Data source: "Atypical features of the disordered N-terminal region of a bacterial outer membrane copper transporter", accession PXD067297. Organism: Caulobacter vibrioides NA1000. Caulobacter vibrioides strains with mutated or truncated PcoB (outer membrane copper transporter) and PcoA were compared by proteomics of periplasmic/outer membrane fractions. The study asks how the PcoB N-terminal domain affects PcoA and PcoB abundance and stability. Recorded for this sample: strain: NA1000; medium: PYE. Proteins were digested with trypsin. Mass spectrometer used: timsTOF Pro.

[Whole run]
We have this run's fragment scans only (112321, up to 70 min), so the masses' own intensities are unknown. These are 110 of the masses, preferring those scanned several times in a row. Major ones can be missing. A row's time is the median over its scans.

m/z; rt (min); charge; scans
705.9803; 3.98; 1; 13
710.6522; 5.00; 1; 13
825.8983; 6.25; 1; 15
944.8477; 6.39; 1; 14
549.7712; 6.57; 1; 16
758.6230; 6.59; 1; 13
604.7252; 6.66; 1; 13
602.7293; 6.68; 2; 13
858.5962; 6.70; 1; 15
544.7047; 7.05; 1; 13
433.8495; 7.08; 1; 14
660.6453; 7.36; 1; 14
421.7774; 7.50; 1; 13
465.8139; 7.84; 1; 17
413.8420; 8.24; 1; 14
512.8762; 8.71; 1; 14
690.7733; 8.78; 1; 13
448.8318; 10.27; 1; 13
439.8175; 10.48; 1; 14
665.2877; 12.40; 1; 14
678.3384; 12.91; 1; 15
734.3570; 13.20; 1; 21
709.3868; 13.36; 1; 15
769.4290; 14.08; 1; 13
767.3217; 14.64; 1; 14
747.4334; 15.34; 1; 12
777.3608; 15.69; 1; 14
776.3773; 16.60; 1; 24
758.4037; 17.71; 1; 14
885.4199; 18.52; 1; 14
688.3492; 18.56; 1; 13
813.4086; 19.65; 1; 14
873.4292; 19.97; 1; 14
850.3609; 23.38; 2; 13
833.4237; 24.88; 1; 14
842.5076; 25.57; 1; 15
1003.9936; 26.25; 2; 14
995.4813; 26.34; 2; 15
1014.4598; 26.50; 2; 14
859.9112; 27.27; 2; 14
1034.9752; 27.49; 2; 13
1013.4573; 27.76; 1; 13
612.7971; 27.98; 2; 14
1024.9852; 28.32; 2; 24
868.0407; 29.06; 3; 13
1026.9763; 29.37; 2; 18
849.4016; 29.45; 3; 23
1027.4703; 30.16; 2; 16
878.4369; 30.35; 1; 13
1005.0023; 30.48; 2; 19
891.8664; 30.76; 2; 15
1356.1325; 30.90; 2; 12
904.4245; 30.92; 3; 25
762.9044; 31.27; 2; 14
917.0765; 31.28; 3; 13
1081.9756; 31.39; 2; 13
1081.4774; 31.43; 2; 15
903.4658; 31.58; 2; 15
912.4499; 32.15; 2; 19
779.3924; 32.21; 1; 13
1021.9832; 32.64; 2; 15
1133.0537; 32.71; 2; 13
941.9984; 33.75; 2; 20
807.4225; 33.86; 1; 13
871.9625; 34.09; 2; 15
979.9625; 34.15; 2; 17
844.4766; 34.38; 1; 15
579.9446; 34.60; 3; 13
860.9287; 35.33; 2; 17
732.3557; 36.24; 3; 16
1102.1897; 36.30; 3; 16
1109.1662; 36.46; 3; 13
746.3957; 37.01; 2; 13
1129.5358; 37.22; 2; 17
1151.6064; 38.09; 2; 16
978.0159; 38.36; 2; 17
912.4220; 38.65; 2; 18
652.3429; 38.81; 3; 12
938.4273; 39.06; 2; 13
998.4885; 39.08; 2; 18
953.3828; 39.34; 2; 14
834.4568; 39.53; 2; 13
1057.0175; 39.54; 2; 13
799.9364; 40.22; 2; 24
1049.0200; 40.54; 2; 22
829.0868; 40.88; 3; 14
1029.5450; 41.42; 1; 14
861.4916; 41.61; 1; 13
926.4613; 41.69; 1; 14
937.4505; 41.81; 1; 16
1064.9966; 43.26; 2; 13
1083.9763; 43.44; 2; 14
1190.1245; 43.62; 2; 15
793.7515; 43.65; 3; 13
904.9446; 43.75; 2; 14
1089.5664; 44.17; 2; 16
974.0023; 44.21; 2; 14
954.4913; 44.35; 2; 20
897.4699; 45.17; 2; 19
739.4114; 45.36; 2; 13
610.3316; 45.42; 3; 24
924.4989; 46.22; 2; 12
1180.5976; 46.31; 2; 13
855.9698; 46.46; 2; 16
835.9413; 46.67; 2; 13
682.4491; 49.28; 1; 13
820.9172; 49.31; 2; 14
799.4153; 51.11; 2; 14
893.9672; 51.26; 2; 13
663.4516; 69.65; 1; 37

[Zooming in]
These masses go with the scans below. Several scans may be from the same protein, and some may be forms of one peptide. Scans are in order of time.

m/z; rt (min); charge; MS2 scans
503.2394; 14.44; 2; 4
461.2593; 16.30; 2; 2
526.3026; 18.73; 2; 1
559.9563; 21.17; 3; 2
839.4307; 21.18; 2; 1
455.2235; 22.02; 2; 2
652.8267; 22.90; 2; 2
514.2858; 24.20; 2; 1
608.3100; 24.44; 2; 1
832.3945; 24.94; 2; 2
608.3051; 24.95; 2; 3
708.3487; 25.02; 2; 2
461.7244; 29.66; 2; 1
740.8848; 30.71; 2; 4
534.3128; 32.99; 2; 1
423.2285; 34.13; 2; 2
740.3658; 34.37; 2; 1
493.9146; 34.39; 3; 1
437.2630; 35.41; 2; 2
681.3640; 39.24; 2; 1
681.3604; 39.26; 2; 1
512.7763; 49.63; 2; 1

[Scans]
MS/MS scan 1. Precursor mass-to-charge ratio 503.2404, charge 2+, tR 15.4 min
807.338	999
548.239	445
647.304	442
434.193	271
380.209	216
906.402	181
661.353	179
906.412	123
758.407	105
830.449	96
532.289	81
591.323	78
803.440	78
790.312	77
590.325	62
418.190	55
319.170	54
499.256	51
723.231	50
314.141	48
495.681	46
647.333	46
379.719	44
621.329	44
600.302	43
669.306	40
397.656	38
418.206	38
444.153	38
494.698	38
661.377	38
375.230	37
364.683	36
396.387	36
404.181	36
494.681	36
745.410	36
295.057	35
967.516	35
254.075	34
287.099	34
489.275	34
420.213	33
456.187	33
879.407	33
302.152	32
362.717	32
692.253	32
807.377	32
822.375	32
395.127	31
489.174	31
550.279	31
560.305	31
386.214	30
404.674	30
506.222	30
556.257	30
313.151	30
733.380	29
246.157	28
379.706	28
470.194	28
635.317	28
Candidate: VVC[+57.0215]VNDGSR
Match confidence: 0.99
From: Polyprenyl-phosphate beta-D-glucosyltransferase (CCNA_02983, A0A0H3CC09)
Peak assignments:
* 807.338 = y(7)
* 548.239 = y(5)
* 647.304 = y(6)
* 434.193 = y(4)
* 906.412 = y(8)
* 790.312 = y(7)-NH3
* 319.170 = y(3)
* 669.306 = b(6)-H2O
* 404.181 = y(7) 2+
* 287.099 = internal NDG
* 489.174 = internal C[+57.0215]VND

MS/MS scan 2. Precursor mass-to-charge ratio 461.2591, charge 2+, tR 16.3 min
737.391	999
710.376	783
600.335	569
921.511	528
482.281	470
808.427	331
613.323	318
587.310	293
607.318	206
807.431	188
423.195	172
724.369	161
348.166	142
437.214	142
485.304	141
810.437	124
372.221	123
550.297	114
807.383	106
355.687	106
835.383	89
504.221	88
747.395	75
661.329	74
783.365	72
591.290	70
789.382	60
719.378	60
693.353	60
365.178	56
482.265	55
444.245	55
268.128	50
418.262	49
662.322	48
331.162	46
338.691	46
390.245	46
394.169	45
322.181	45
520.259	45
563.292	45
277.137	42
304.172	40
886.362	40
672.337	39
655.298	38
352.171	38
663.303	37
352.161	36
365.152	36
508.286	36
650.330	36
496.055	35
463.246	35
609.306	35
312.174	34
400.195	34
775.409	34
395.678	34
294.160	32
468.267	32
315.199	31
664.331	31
Candidate: LAHDLGPAK
Match confidence: 0.99
From: Multimodular transpeptidase-transglycosylase PBP 1A (pbp1A, A0A0H3C701)
Peak assignments:
* 737.391 = y(7)
* 600.335 = y(6)
* 921.511 = precursor
* 808.427 = y(8)
* 607.318 = b(6)
* 423.195 = internal HDLG
* 437.214 = b(4)
* 485.304 = y(5)
* 372.221 = y(4)
* 550.297 = b(5)
* 719.378 = y(7)-H2O
* 322.181 = b(3)
* 304.172 = b(3)-H2O
* 775.409 = b(8)
* 315.199 = y(3)

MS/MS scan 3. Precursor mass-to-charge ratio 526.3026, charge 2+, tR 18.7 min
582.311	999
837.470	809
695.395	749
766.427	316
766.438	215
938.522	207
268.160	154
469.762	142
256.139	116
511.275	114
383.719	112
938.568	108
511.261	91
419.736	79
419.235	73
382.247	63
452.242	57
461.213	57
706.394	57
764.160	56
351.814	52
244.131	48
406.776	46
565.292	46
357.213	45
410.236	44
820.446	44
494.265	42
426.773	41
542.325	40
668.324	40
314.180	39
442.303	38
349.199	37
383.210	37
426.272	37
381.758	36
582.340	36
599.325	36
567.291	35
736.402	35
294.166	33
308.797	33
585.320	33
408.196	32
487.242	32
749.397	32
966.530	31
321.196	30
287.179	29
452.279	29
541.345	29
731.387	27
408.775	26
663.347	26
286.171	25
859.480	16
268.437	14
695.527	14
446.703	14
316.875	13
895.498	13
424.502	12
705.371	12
Candidate: LTAAIAQAHR
Match confidence: 0.99
From: Histidine protein kinase DivJ (divJ, Q03228)
Peak assignments:
* 582.311 = y(5)
* 837.470 = y(8)
* 695.395 = y(6)
* 766.427 = y(7)
* 938.522 = y(9)
* 469.762 = y(9) 2+
* 511.275 = y(4)
* 383.719 = y(7) 2+
* 419.235 = y(8) 2+
* 244.131 = internal TAA
* 565.292 = y(5)-NH3
* 357.213 = b(4)
* 820.446 = y(8)-NH3
* 383.210 = y(3)
* 294.166 = y(2)-H2O
* 408.196 = internal AQAH
* 749.397 = y(7)-NH3
* 452.279 = b(5)-H2O
* 541.345 = b(6)
* 286.171 = b(3)
* 859.480 = b(9)-H2O

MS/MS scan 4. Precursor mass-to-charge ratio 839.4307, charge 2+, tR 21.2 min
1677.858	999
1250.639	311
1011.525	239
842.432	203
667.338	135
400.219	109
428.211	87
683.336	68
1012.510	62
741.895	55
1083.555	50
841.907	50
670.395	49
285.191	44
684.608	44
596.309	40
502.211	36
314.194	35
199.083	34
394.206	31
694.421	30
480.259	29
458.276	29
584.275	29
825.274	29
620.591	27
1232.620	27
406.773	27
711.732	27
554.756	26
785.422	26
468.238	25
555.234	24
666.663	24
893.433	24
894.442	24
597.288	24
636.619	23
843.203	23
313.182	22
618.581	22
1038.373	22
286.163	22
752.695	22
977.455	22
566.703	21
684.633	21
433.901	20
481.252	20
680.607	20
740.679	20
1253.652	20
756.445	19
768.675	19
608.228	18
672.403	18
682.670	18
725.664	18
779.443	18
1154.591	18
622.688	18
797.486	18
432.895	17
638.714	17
Candidate: AAGLDPAAPEDAAQKPR
Match confidence: 0.75
From: Multimodular transpeptidase-transglycosylase PBP 1A (pbp1A, A0A0H3C701), if the peptide is right
Peak assignments:
* 1250.639 = y(12)
* 1011.525 = y(9)
* 667.338 = b(8)
* 400.219 = a(5)
* 428.211 = b(5)
* 683.336 = y(13) 2+
* 670.395 = y(6)
* 285.191 = a(4)
* 596.309 = b(7)
* 1232.620 = y(12)-H2O
* 785.422 = y(7)
* 893.433 = b(10)
* 894.442 = b(10) M+1
* 313.182 = b(4)

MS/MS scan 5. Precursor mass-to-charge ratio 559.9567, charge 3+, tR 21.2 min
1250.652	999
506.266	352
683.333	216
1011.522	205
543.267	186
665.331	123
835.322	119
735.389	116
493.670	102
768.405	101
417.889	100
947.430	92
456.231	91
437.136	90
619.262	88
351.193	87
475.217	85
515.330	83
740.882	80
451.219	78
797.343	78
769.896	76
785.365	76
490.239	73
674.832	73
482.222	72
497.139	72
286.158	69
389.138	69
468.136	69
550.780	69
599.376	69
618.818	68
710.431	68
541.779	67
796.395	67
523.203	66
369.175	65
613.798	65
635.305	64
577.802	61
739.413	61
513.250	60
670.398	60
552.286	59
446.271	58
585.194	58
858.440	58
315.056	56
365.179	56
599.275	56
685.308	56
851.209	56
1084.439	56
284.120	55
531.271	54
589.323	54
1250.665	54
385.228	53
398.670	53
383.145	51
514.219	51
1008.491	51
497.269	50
Candidate: AAGLDPAAPEDAAQKPR
Match confidence: 0.85
From: Multimodular transpeptidase-transglycosylase PBP 1A (pbp1A, A0A0H3C701)
Peak assignments:
* 1250.652 = y(12)
* 506.266 = y(9) 2+
* 683.333 = y(13) 2+
* 1011.522 = y(9)
* 768.405 = y(15) 2+
* 674.832 = y(13)-NH3 2+
* 541.779 = y(10) 2+
* 369.175 = internal AAPE
* 670.398 = y(6)

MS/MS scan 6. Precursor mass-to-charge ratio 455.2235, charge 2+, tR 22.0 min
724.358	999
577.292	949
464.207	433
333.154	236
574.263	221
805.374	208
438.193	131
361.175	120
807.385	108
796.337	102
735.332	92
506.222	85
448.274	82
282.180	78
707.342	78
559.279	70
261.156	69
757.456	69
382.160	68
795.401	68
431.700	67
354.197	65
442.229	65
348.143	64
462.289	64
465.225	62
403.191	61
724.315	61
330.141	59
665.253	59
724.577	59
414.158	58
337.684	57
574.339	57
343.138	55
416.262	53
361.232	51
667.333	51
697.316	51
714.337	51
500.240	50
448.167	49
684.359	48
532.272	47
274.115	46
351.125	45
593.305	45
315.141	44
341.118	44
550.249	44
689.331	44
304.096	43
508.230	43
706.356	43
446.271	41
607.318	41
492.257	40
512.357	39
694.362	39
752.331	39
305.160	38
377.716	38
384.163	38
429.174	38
Candidate: NAFLSSDR
Match confidence: 0.99
From: Multimodular transpeptidase-transglycosylase PBP 1A (pbp1A, A0A0H3C701)
Peak assignments:
* 724.358 = y(6)
* 577.292 = y(5)
* 464.207 = y(4)
* 333.154 = b(3)
* 735.332 = b(7)
* 707.342 = y(6)-NH3
* 559.279 = y(5)-H2O
* 795.401 = y(7)
* 315.141 = b(3)-H2O
* 706.356 = y(6)-H2O
* 305.160 = a(3)

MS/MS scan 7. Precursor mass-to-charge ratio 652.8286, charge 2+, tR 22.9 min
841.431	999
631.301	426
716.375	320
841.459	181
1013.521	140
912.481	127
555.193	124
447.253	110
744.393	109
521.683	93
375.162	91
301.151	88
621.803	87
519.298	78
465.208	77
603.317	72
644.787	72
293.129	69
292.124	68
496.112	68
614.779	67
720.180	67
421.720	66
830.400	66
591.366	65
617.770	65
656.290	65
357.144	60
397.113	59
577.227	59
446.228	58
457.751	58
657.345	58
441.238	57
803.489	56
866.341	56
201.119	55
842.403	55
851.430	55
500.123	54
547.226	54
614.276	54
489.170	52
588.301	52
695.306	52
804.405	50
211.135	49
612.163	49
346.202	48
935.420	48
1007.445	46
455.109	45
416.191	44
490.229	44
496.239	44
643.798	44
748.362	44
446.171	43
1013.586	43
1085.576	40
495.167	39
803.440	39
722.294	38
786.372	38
Candidate: YGATAPLPAC[+57.0215]QR
Match confidence: 0.85
From: DUF3089 domain-containing protein (CCNA_01500, A0A0H3C6S2)
Peak assignments:
* 841.431 = y(7)
* 631.301 = y(5)
* 1013.521 = y(9)
* 912.481 = y(8)
* 744.393 = y(6)
* 375.162 = b(4)-H2O
* 301.151 = internal GATA
* 292.124 = b(3)
* 614.276 = y(5)-NH3

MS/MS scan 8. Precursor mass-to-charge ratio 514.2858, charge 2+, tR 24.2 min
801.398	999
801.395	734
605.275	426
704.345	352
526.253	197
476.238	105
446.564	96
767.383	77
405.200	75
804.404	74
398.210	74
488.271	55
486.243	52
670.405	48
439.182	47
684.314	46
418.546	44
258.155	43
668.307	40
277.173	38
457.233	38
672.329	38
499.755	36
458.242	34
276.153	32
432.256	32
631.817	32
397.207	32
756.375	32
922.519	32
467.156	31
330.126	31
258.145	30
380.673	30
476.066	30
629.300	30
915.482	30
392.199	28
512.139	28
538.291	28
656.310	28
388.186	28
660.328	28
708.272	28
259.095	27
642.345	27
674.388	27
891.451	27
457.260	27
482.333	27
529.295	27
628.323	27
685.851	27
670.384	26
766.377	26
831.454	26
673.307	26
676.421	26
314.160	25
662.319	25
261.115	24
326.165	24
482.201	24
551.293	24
Candidate: ILPVEAEEK
Match confidence: 0.99
From: Multimodular transpeptidase-transglycosylase PBP 1A (pbp1A, A0A0H3C701)
Peak assignments:
* 801.398 = y(7)
* 605.275 = y(5)
* 704.345 = y(6)
* 526.253 = internal PVEAE
* 476.238 = y(4)
* 405.200 = y(3)
* 276.153 = y(2)
* 397.207 = internal PVEA
* 258.145 = y(2)-H2O
* 392.199 = y(7)-H2O 2+
* 259.095 = internal EE

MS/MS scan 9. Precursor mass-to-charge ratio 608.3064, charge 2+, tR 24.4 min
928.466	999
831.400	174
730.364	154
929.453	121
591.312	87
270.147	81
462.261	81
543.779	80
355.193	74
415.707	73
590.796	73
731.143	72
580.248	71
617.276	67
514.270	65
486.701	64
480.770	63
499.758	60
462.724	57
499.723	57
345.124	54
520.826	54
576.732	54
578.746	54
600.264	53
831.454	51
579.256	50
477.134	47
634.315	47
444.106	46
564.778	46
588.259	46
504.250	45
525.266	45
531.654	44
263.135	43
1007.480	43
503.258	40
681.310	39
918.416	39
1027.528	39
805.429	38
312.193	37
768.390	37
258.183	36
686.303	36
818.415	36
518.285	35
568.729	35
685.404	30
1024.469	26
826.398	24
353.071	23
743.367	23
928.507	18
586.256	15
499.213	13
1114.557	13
Candidate: TSVPTLDEPEK
Match confidence: 0.99
From: Multimodular transpeptidase-transglycosylase PBP 1A (pbp1A, A0A0H3C701)
Peak assignments:
* 928.466 = y(8)
* 831.400 = y(7)
* 730.364 = y(6)
* 270.147 = b(3)-H2O
* 355.193 = y(3)-H2O
* 617.276 = y(5)
* 514.270 = y(9) 2+
* 1027.528 = y(9)
* 312.193 = internal PTL
* 1114.557 = y(10)

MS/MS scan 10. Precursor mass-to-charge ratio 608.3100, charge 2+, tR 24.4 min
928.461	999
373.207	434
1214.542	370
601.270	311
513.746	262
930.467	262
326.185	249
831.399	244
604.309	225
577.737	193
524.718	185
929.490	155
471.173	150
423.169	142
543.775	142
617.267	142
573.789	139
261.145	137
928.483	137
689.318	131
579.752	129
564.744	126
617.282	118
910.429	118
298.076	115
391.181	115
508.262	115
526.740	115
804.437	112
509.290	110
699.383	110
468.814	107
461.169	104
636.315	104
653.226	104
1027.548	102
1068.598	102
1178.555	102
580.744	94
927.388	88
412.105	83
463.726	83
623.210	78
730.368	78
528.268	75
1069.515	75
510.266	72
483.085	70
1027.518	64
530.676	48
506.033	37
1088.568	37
The same precursor as scan 9 and at about the same time. Shared peaks include that scan's y(5), y(6), y(7), y(8) and y(9).
Candidate: TSVPTLDEPEK
Match confidence: 0.99
From: Multimodular transpeptidase-transglycosylase PBP 1A (pbp1A, A0A0H3C701)
Peak assignments:
* 928.461 = y(8)
* 373.207 = y(3)
* 831.399 = y(7)
* 471.173 = internal DEPE
* 617.282 = y(5)
* 730.368 = y(6)
* 1069.515 = b(10)
* 1027.518 = y(9)

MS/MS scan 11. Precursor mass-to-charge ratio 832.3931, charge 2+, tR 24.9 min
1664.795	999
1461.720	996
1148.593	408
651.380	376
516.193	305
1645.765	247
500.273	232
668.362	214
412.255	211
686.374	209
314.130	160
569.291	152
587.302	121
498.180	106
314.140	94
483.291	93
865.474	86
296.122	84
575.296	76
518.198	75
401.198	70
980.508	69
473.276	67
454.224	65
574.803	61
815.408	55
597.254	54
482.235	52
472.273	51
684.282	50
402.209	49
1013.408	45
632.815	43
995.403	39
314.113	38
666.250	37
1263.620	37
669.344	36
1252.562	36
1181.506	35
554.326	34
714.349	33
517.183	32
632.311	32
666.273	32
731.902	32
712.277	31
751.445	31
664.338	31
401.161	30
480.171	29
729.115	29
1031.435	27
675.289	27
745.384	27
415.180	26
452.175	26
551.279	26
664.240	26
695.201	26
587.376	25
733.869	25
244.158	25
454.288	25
Candidate: SDPTDPADDVPAAPAPK
Match confidence: 0.99
From: Multimodular transpeptidase-transglycosylase PBP 1A (pbp1A, A0A0H3C701)
Peak assignments:
* 1461.720 = y(15)
* 1148.593 = y(12)
* 651.380 = y(7)
* 516.193 = b(5)
* 412.255 = y(4)
* 498.180 = b(5)-H2O
* 483.291 = y(5)
* 865.474 = y(9)
* 980.508 = y(10)
* 574.803 = y(12) 2+
* 597.254 = internal PTDPAD
* 482.235 = y(10)-NH3 2+
* 684.282 = b(7)
* 1013.408 = b(10)
* 632.815 = y(13) 2+ M+1
* 995.403 = b(10)-H2O
* 1263.620 = y(13)
* 1181.506 = b(12)
* 554.326 = y(6)
* 632.311 = y(13) 2+
* 666.273 = b(7)-H2O
* 401.161 = b(4)

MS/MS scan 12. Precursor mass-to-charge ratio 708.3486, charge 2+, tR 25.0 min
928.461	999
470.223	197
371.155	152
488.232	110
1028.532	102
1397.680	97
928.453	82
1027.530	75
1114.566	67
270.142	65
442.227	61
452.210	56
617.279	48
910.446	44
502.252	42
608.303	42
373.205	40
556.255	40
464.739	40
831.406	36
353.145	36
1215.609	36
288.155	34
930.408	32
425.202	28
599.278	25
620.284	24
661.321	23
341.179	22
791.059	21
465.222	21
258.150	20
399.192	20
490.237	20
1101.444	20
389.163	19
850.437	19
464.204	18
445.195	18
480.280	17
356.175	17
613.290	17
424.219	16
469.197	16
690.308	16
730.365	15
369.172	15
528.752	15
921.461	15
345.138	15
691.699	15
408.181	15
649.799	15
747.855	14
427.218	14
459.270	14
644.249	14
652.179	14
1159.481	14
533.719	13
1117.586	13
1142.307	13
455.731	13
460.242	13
Against scan 10, the neutral mass is about 200.08 Da heavier. The peaks in common include that scan's y(3), y(5), y(6), y(7), y(8) and y(9).
Candidate: AETSVPTLDEPEK
Match confidence: 0.99
From: Multimodular transpeptidase-transglycosylase PBP 1A (pbp1A, A0A0H3C701)
Peak assignments:
* 928.461 = y(8)
* 470.223 = b(5)-H2O
* 371.155 = b(4)-H2O
* 488.232 = b(5)
* 1027.530 = y(9)
* 1114.566 = y(10)
* 617.279 = y(5)
* 910.446 = y(8)-H2O
* 502.252 = y(4)
* 608.303 = y(11) 2+
* 373.205 = y(3)
* 464.739 = y(8) 2+
* 831.406 = y(7)
* 1215.609 = y(11)
* 288.155 = internal TSV
* 599.278 = y(5)-H2O
* 258.150 = y(2)-H2O
* 389.163 = b(4)
* 356.175 = y(3)-NH3
* 730.365 = y(6)
* 427.218 = internal PTLD
* 455.731 = y(8)-H2O 2+
* 460.242 = a(5)

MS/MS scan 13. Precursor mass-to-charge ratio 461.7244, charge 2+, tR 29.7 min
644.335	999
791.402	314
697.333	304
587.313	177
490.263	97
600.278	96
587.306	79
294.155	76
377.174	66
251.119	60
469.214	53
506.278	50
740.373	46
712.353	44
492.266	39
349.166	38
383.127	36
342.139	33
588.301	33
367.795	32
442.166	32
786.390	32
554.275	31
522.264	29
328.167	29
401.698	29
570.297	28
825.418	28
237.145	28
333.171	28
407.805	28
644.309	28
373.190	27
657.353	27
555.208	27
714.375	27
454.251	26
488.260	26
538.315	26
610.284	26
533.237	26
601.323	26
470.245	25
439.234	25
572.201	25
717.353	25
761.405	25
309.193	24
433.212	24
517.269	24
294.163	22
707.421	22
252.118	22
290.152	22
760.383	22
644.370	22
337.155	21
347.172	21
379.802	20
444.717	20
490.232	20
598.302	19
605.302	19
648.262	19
Candidate: MFGPLSDR
Match confidence: 0.99
From: Histidine protein kinase DivJ (divJ, Q03228)
Peak assignments:
* 644.335 = y(6)
* 791.402 = y(7)
* 587.313 = y(5)
* 490.263 = y(4)
* 377.174 = y(3)
* 251.119 = a(2)
* 570.297 = y(5)-NH3
* 294.163 = y(5) 2+

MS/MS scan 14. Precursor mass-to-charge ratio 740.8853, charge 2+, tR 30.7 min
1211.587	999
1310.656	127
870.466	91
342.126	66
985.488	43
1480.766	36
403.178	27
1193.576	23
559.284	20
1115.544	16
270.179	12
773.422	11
Candidate: GVLPPAELEVDADR
Match confidence: 0.60
From: a variant or close relative of Histidine protein kinase DivJ (divJ, Q03228), if the peptide is right
Peak assignments:
* 1211.587 = y(11)
* 1480.766 = precursor
* 1193.576 = y(11)-H2O
* 270.179 = b(3)

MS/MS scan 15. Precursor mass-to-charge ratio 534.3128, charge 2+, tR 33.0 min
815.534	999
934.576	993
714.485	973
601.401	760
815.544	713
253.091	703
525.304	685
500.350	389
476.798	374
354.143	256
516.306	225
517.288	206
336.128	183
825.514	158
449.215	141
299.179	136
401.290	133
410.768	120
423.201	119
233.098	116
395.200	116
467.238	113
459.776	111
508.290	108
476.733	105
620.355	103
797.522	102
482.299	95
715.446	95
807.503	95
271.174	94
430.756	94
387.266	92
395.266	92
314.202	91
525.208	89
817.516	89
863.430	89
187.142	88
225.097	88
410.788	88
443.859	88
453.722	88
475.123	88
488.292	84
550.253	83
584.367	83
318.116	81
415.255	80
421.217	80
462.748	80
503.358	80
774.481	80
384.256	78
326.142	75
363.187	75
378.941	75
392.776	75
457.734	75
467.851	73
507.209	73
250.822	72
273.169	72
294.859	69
Candidate: DHTLTVLLR
Match confidence: 0.99
From: Polyprenyl-phosphate beta-D-glucosyltransferase (CCNA_02983, A0A0H3CC09)
Peak assignments:
* 815.534 = y(7)
* 934.576 = y(8)-H2O
* 714.485 = y(6)
* 601.401 = y(5)
* 253.091 = b(2)
* 525.304 = precursor-H2O 2+
* 500.350 = y(4)
* 476.798 = y(8) 2+
* 354.143 = b(3)
* 336.128 = b(3)-H2O
* 449.215 = b(4)-H2O
* 401.290 = y(3)
* 797.522 = y(7)-H2O
* 271.174 = y(2)-NH3
* 225.097 = a(2)
* 550.253 = b(5)-H2O
* 584.367 = y(5)-NH3
* 415.255 = internal TLTV
* 384.256 = y(3)-NH3
* 326.142 = a(3)

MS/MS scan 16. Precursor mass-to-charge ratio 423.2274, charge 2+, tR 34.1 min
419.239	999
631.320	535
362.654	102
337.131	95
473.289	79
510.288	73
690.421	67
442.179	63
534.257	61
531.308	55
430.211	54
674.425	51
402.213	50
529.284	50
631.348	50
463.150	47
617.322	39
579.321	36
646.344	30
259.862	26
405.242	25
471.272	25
Candidate: TLPDPFR
Match confidence: 0.95
From: Histidine protein kinase DivJ (divJ, Q03228)
Peak assignments:
* 419.239 = y(3)
* 631.320 = y(5)
* 534.257 = y(4)
* 402.213 = y(3)-NH3

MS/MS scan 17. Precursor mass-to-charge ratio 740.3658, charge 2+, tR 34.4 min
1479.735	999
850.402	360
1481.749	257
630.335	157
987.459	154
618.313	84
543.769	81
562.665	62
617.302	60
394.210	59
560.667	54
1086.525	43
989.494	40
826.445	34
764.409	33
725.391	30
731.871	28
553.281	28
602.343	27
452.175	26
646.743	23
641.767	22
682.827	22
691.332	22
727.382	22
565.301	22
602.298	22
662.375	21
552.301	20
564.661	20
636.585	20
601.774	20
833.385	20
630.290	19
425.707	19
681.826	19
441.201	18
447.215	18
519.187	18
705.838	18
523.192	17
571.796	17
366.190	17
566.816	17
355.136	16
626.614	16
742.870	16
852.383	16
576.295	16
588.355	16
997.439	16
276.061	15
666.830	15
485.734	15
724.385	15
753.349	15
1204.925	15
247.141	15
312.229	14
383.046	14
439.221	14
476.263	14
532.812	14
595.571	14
Candidate: VFFVHPTTFDGGR
Match confidence: 0.70
From: DUF3089 domain-containing protein (CCNA_01500, A0A0H3C6S2), if the peptide is right
Peak assignments:
* 1479.735 = precursor
* 850.402 = y(8)
* 630.335 = b(5)
* 987.459 = y(9)
* 543.769 = y(10) 2+
* 617.302 = y(11) 2+
* 394.210 = b(3)
* 1086.525 = y(10)
* 602.343 = a(5)
* 727.382 = b(6)
* 833.385 = y(8)-NH3
* 425.707 = y(8) 2+
* 681.826 = y(12)-H2O 2+
* 753.349 = y(7)
* 247.141 = b(2)

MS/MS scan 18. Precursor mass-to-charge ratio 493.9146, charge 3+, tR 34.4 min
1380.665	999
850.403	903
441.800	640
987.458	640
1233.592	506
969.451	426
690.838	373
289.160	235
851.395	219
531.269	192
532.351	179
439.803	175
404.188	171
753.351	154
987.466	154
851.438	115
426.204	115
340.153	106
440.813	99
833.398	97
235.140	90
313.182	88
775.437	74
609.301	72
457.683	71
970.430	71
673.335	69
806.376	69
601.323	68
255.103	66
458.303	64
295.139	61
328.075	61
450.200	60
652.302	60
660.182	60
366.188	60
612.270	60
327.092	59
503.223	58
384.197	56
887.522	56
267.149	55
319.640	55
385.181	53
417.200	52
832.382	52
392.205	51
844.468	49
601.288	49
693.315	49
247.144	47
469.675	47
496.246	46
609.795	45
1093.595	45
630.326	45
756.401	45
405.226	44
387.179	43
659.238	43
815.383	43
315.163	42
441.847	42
Candidate: VFFVHPTTFDGGR
Match confidence: 0.99
From: DUF3089 domain-containing protein (CCNA_01500, A0A0H3C6S2)
Peak assignments:
* 1380.665 = y(12)
* 850.403 = y(8)
* 1233.592 = y(11)
* 969.451 = y(9)-H2O
* 690.838 = y(12) 2+
* 289.160 = y(3)
* 531.269 = internal FFVH
* 404.188 = y(4)
* 753.351 = y(7)
* 987.466 = y(9)
* 970.430 = y(9)-NH3
* 652.302 = y(6)
* 832.382 = y(8)-H2O
* 247.144 = b(2)

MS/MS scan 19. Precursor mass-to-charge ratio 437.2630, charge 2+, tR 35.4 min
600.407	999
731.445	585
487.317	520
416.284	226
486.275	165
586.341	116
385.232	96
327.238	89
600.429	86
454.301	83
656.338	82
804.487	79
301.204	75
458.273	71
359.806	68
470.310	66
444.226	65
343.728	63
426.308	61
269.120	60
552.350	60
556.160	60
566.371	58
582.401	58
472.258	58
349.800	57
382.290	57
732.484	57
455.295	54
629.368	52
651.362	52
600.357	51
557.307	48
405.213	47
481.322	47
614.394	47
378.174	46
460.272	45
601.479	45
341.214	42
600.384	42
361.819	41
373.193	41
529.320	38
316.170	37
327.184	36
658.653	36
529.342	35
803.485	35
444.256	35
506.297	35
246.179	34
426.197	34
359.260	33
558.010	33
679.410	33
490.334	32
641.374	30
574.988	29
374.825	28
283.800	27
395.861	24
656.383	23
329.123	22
Candidate: AAMLAGLVK
Match confidence: 0.99
From: Multimodular transpeptidase-transglycosylase PBP 1A (pbp1A, A0A0H3C701)
Peak assignments:
* 600.407 = y(6)
* 731.445 = y(7)
* 487.317 = y(5)
* 416.284 = y(4)
* 341.214 = internal AGLV
* 246.179 = y(2)
* 359.260 = y(3)

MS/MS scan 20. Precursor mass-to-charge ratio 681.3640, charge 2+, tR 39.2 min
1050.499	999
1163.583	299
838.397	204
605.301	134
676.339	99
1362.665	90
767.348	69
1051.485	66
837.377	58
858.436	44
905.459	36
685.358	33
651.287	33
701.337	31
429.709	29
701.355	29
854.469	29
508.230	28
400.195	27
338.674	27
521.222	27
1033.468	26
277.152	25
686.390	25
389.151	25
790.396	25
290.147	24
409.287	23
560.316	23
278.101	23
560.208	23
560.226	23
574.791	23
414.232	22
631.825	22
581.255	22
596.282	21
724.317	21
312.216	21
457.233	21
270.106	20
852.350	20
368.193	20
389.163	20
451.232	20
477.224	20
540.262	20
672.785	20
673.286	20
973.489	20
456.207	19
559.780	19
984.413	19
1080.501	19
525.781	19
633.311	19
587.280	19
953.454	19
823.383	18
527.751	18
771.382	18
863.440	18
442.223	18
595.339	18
Candidate: VVLPNYAGPFER
Match confidence: 0.99
From: DUF3089 domain-containing protein (CCNA_01500, A0A0H3C6S2)
Peak assignments:
* 1050.499 = y(9)
* 1163.583 = y(10)
* 605.301 = y(5)
* 676.339 = y(6)
* 338.674 = y(6) 2+
* 1033.468 = y(9)-NH3
* 686.390 = b(6)
* 409.287 = b(4)
* 631.825 = y(11) 2+
* 451.232 = y(3)
* 477.224 = y(8) 2+
* 953.454 = y(8)

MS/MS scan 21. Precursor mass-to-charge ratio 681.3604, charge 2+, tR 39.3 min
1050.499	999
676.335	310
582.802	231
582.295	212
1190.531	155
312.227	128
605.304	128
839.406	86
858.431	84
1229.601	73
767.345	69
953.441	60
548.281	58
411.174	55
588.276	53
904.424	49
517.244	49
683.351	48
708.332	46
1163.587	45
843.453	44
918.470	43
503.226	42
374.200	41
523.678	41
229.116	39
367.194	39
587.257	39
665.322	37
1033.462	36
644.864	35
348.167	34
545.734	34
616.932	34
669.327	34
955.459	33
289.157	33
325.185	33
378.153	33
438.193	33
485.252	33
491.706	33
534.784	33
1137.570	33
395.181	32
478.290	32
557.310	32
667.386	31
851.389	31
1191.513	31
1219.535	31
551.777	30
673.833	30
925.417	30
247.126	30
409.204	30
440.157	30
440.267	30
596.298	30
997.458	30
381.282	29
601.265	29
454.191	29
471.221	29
Same precursor as scan 20 and at about the same time. Shared peaks include scan 20's y(5), y(6), y(8), y(9) and y(10).
Candidate: VVLPNYAGPFER
Match confidence: 0.99
From: DUF3089 domain-containing protein (CCNA_01500, A0A0H3C6S2)
Peak assignments:
* 1050.499 = y(9)
* 676.335 = y(6)
* 582.802 = y(10) 2+ M+1
* 582.295 = y(10) 2+
* 312.227 = b(3)
* 605.304 = y(5)
* 839.406 = y(7)
* 953.441 = y(8)
* 548.281 = y(4)
* 588.276 = y(5)-NH3
* 517.244 = y(9)-NH3 2+
* 1163.587 = y(10)
* 503.226 = internal PNYAG
* 1033.462 = y(9)-NH3
* 325.185 = internal LPN

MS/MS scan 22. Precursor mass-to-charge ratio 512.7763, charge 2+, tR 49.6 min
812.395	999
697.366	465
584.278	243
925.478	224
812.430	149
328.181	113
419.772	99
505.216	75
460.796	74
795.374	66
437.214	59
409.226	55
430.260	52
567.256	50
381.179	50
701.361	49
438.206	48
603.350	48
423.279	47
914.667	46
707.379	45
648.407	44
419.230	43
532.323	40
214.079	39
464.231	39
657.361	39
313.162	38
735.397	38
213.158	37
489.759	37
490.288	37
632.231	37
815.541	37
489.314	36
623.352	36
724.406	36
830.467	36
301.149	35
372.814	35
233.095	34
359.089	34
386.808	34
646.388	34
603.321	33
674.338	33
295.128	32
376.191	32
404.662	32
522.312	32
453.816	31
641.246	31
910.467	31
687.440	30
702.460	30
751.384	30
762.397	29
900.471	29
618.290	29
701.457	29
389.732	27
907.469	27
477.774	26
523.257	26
Candidate: VLDLFFDR
Match confidence: 0.99
From: Polyprenyl-phosphate beta-D-glucosyltransferase (CCNA_02983, A0A0H3CC09)
Peak assignments:
* 812.395 = y(6)
* 697.366 = y(5)
* 584.278 = y(4)
* 925.478 = y(7)
* 328.181 = b(3)
* 795.374 = y(6)-NH3
* 437.214 = y(3)
* 567.256 = y(4)-NH3
* 735.397 = b(6)
* 213.158 = b(2)
* 907.469 = y(7)-H2O

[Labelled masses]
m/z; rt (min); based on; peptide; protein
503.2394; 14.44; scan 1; VVC[+57.0215]VNDGSR; Polyprenyl-phosphate beta-D-glucosyltransferase (A0A0H3CC09)
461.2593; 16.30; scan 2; LAHDLGPAK; pbp1A
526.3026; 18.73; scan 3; LTAAIAQAHR; divJ
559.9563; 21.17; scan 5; AAGLDPAAPEDAAQKPR; pbp1A
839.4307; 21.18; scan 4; AAGLDPAAPEDAAQKPR (uncertain); pbp1A, if the peptide is right
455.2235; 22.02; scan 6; NAFLSSDR; pbp1A
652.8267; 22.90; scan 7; YGATAPLPAC[+57.0215]QR; DUF3089 domain-containing protein (A0A0H3C6S2)
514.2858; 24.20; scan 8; ILPVEAEEK; pbp1A
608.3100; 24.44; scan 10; TSVPTLDEPEK; pbp1A
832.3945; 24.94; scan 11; SDPTDPADDVPAAPAPK; pbp1A
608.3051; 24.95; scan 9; TSVPTLDEPEK; pbp1A
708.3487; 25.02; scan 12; AETSVPTLDEPEK; pbp1A
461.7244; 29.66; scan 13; MFGPLSDR; divJ
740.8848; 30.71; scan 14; GVLPPAELEVDADR (uncertain); a variant or close relative of divJ, if the peptide is right
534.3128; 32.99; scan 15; DHTLTVLLR; Polyprenyl-phosphate beta-D-glucosyltransferase (A0A0H3CC09)
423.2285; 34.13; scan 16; TLPDPFR; divJ
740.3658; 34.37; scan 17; VFFVHPTTFDGGR (uncertain); DUF3089 domain-containing protein (A0A0H3C6S2), if the peptide is right
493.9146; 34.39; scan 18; VFFVHPTTFDGGR; DUF3089 domain-containing protein (A0A0H3C6S2)
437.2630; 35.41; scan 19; AAMLAGLVK; pbp1A
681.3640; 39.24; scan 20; VVLPNYAGPFER; DUF3089 domain-containing protein (A0A0H3C6S2)
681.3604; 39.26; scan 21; VVLPNYAGPFER; DUF3089 domain-containing protein (A0A0H3C6S2)
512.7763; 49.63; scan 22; VLDLFFDR; Polyprenyl-phosphate beta-D-glucosyltransferase (A0A0H3CC09)

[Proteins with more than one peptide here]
- Scans 1, 15 and 22: 3 peptides of Polyprenyl-phosphate beta-D-glucosyltransferase (CCNA_02983, A0A0H3CC09). These scans cover residues 36-43 and 57-74 of its 330 residues.
- Scans 2, 5, 6, 8, 9, 10, 11, 12 and 19: 8 peptides of Multimodular transpeptidase-transglycosylase PBP 1A (pbp1A, A0A0H3C701). These scans cover residues 2-18, 34-50, 153-165, 294-301, 362-370, 412-420 and 578-586 of its 794 residues. Scan 4 may belong here too.
- Scans 3, 13 and 16: 3 peptides of Histidine protein kinase DivJ (divJ, Q03228). These scans cover residues 17-23, 259-268 and 358-365 of its 597 residues. Scan 14 may belong here too.
- Scans 7, 18, 20 and 21: 3 peptides of DUF3089 domain-containing protein (CCNA_01500, A0A0H3C6S2). These scans cover residues 81-93, 111-122 and 219-230 of its 384 residues. Scan 17 may belong here too.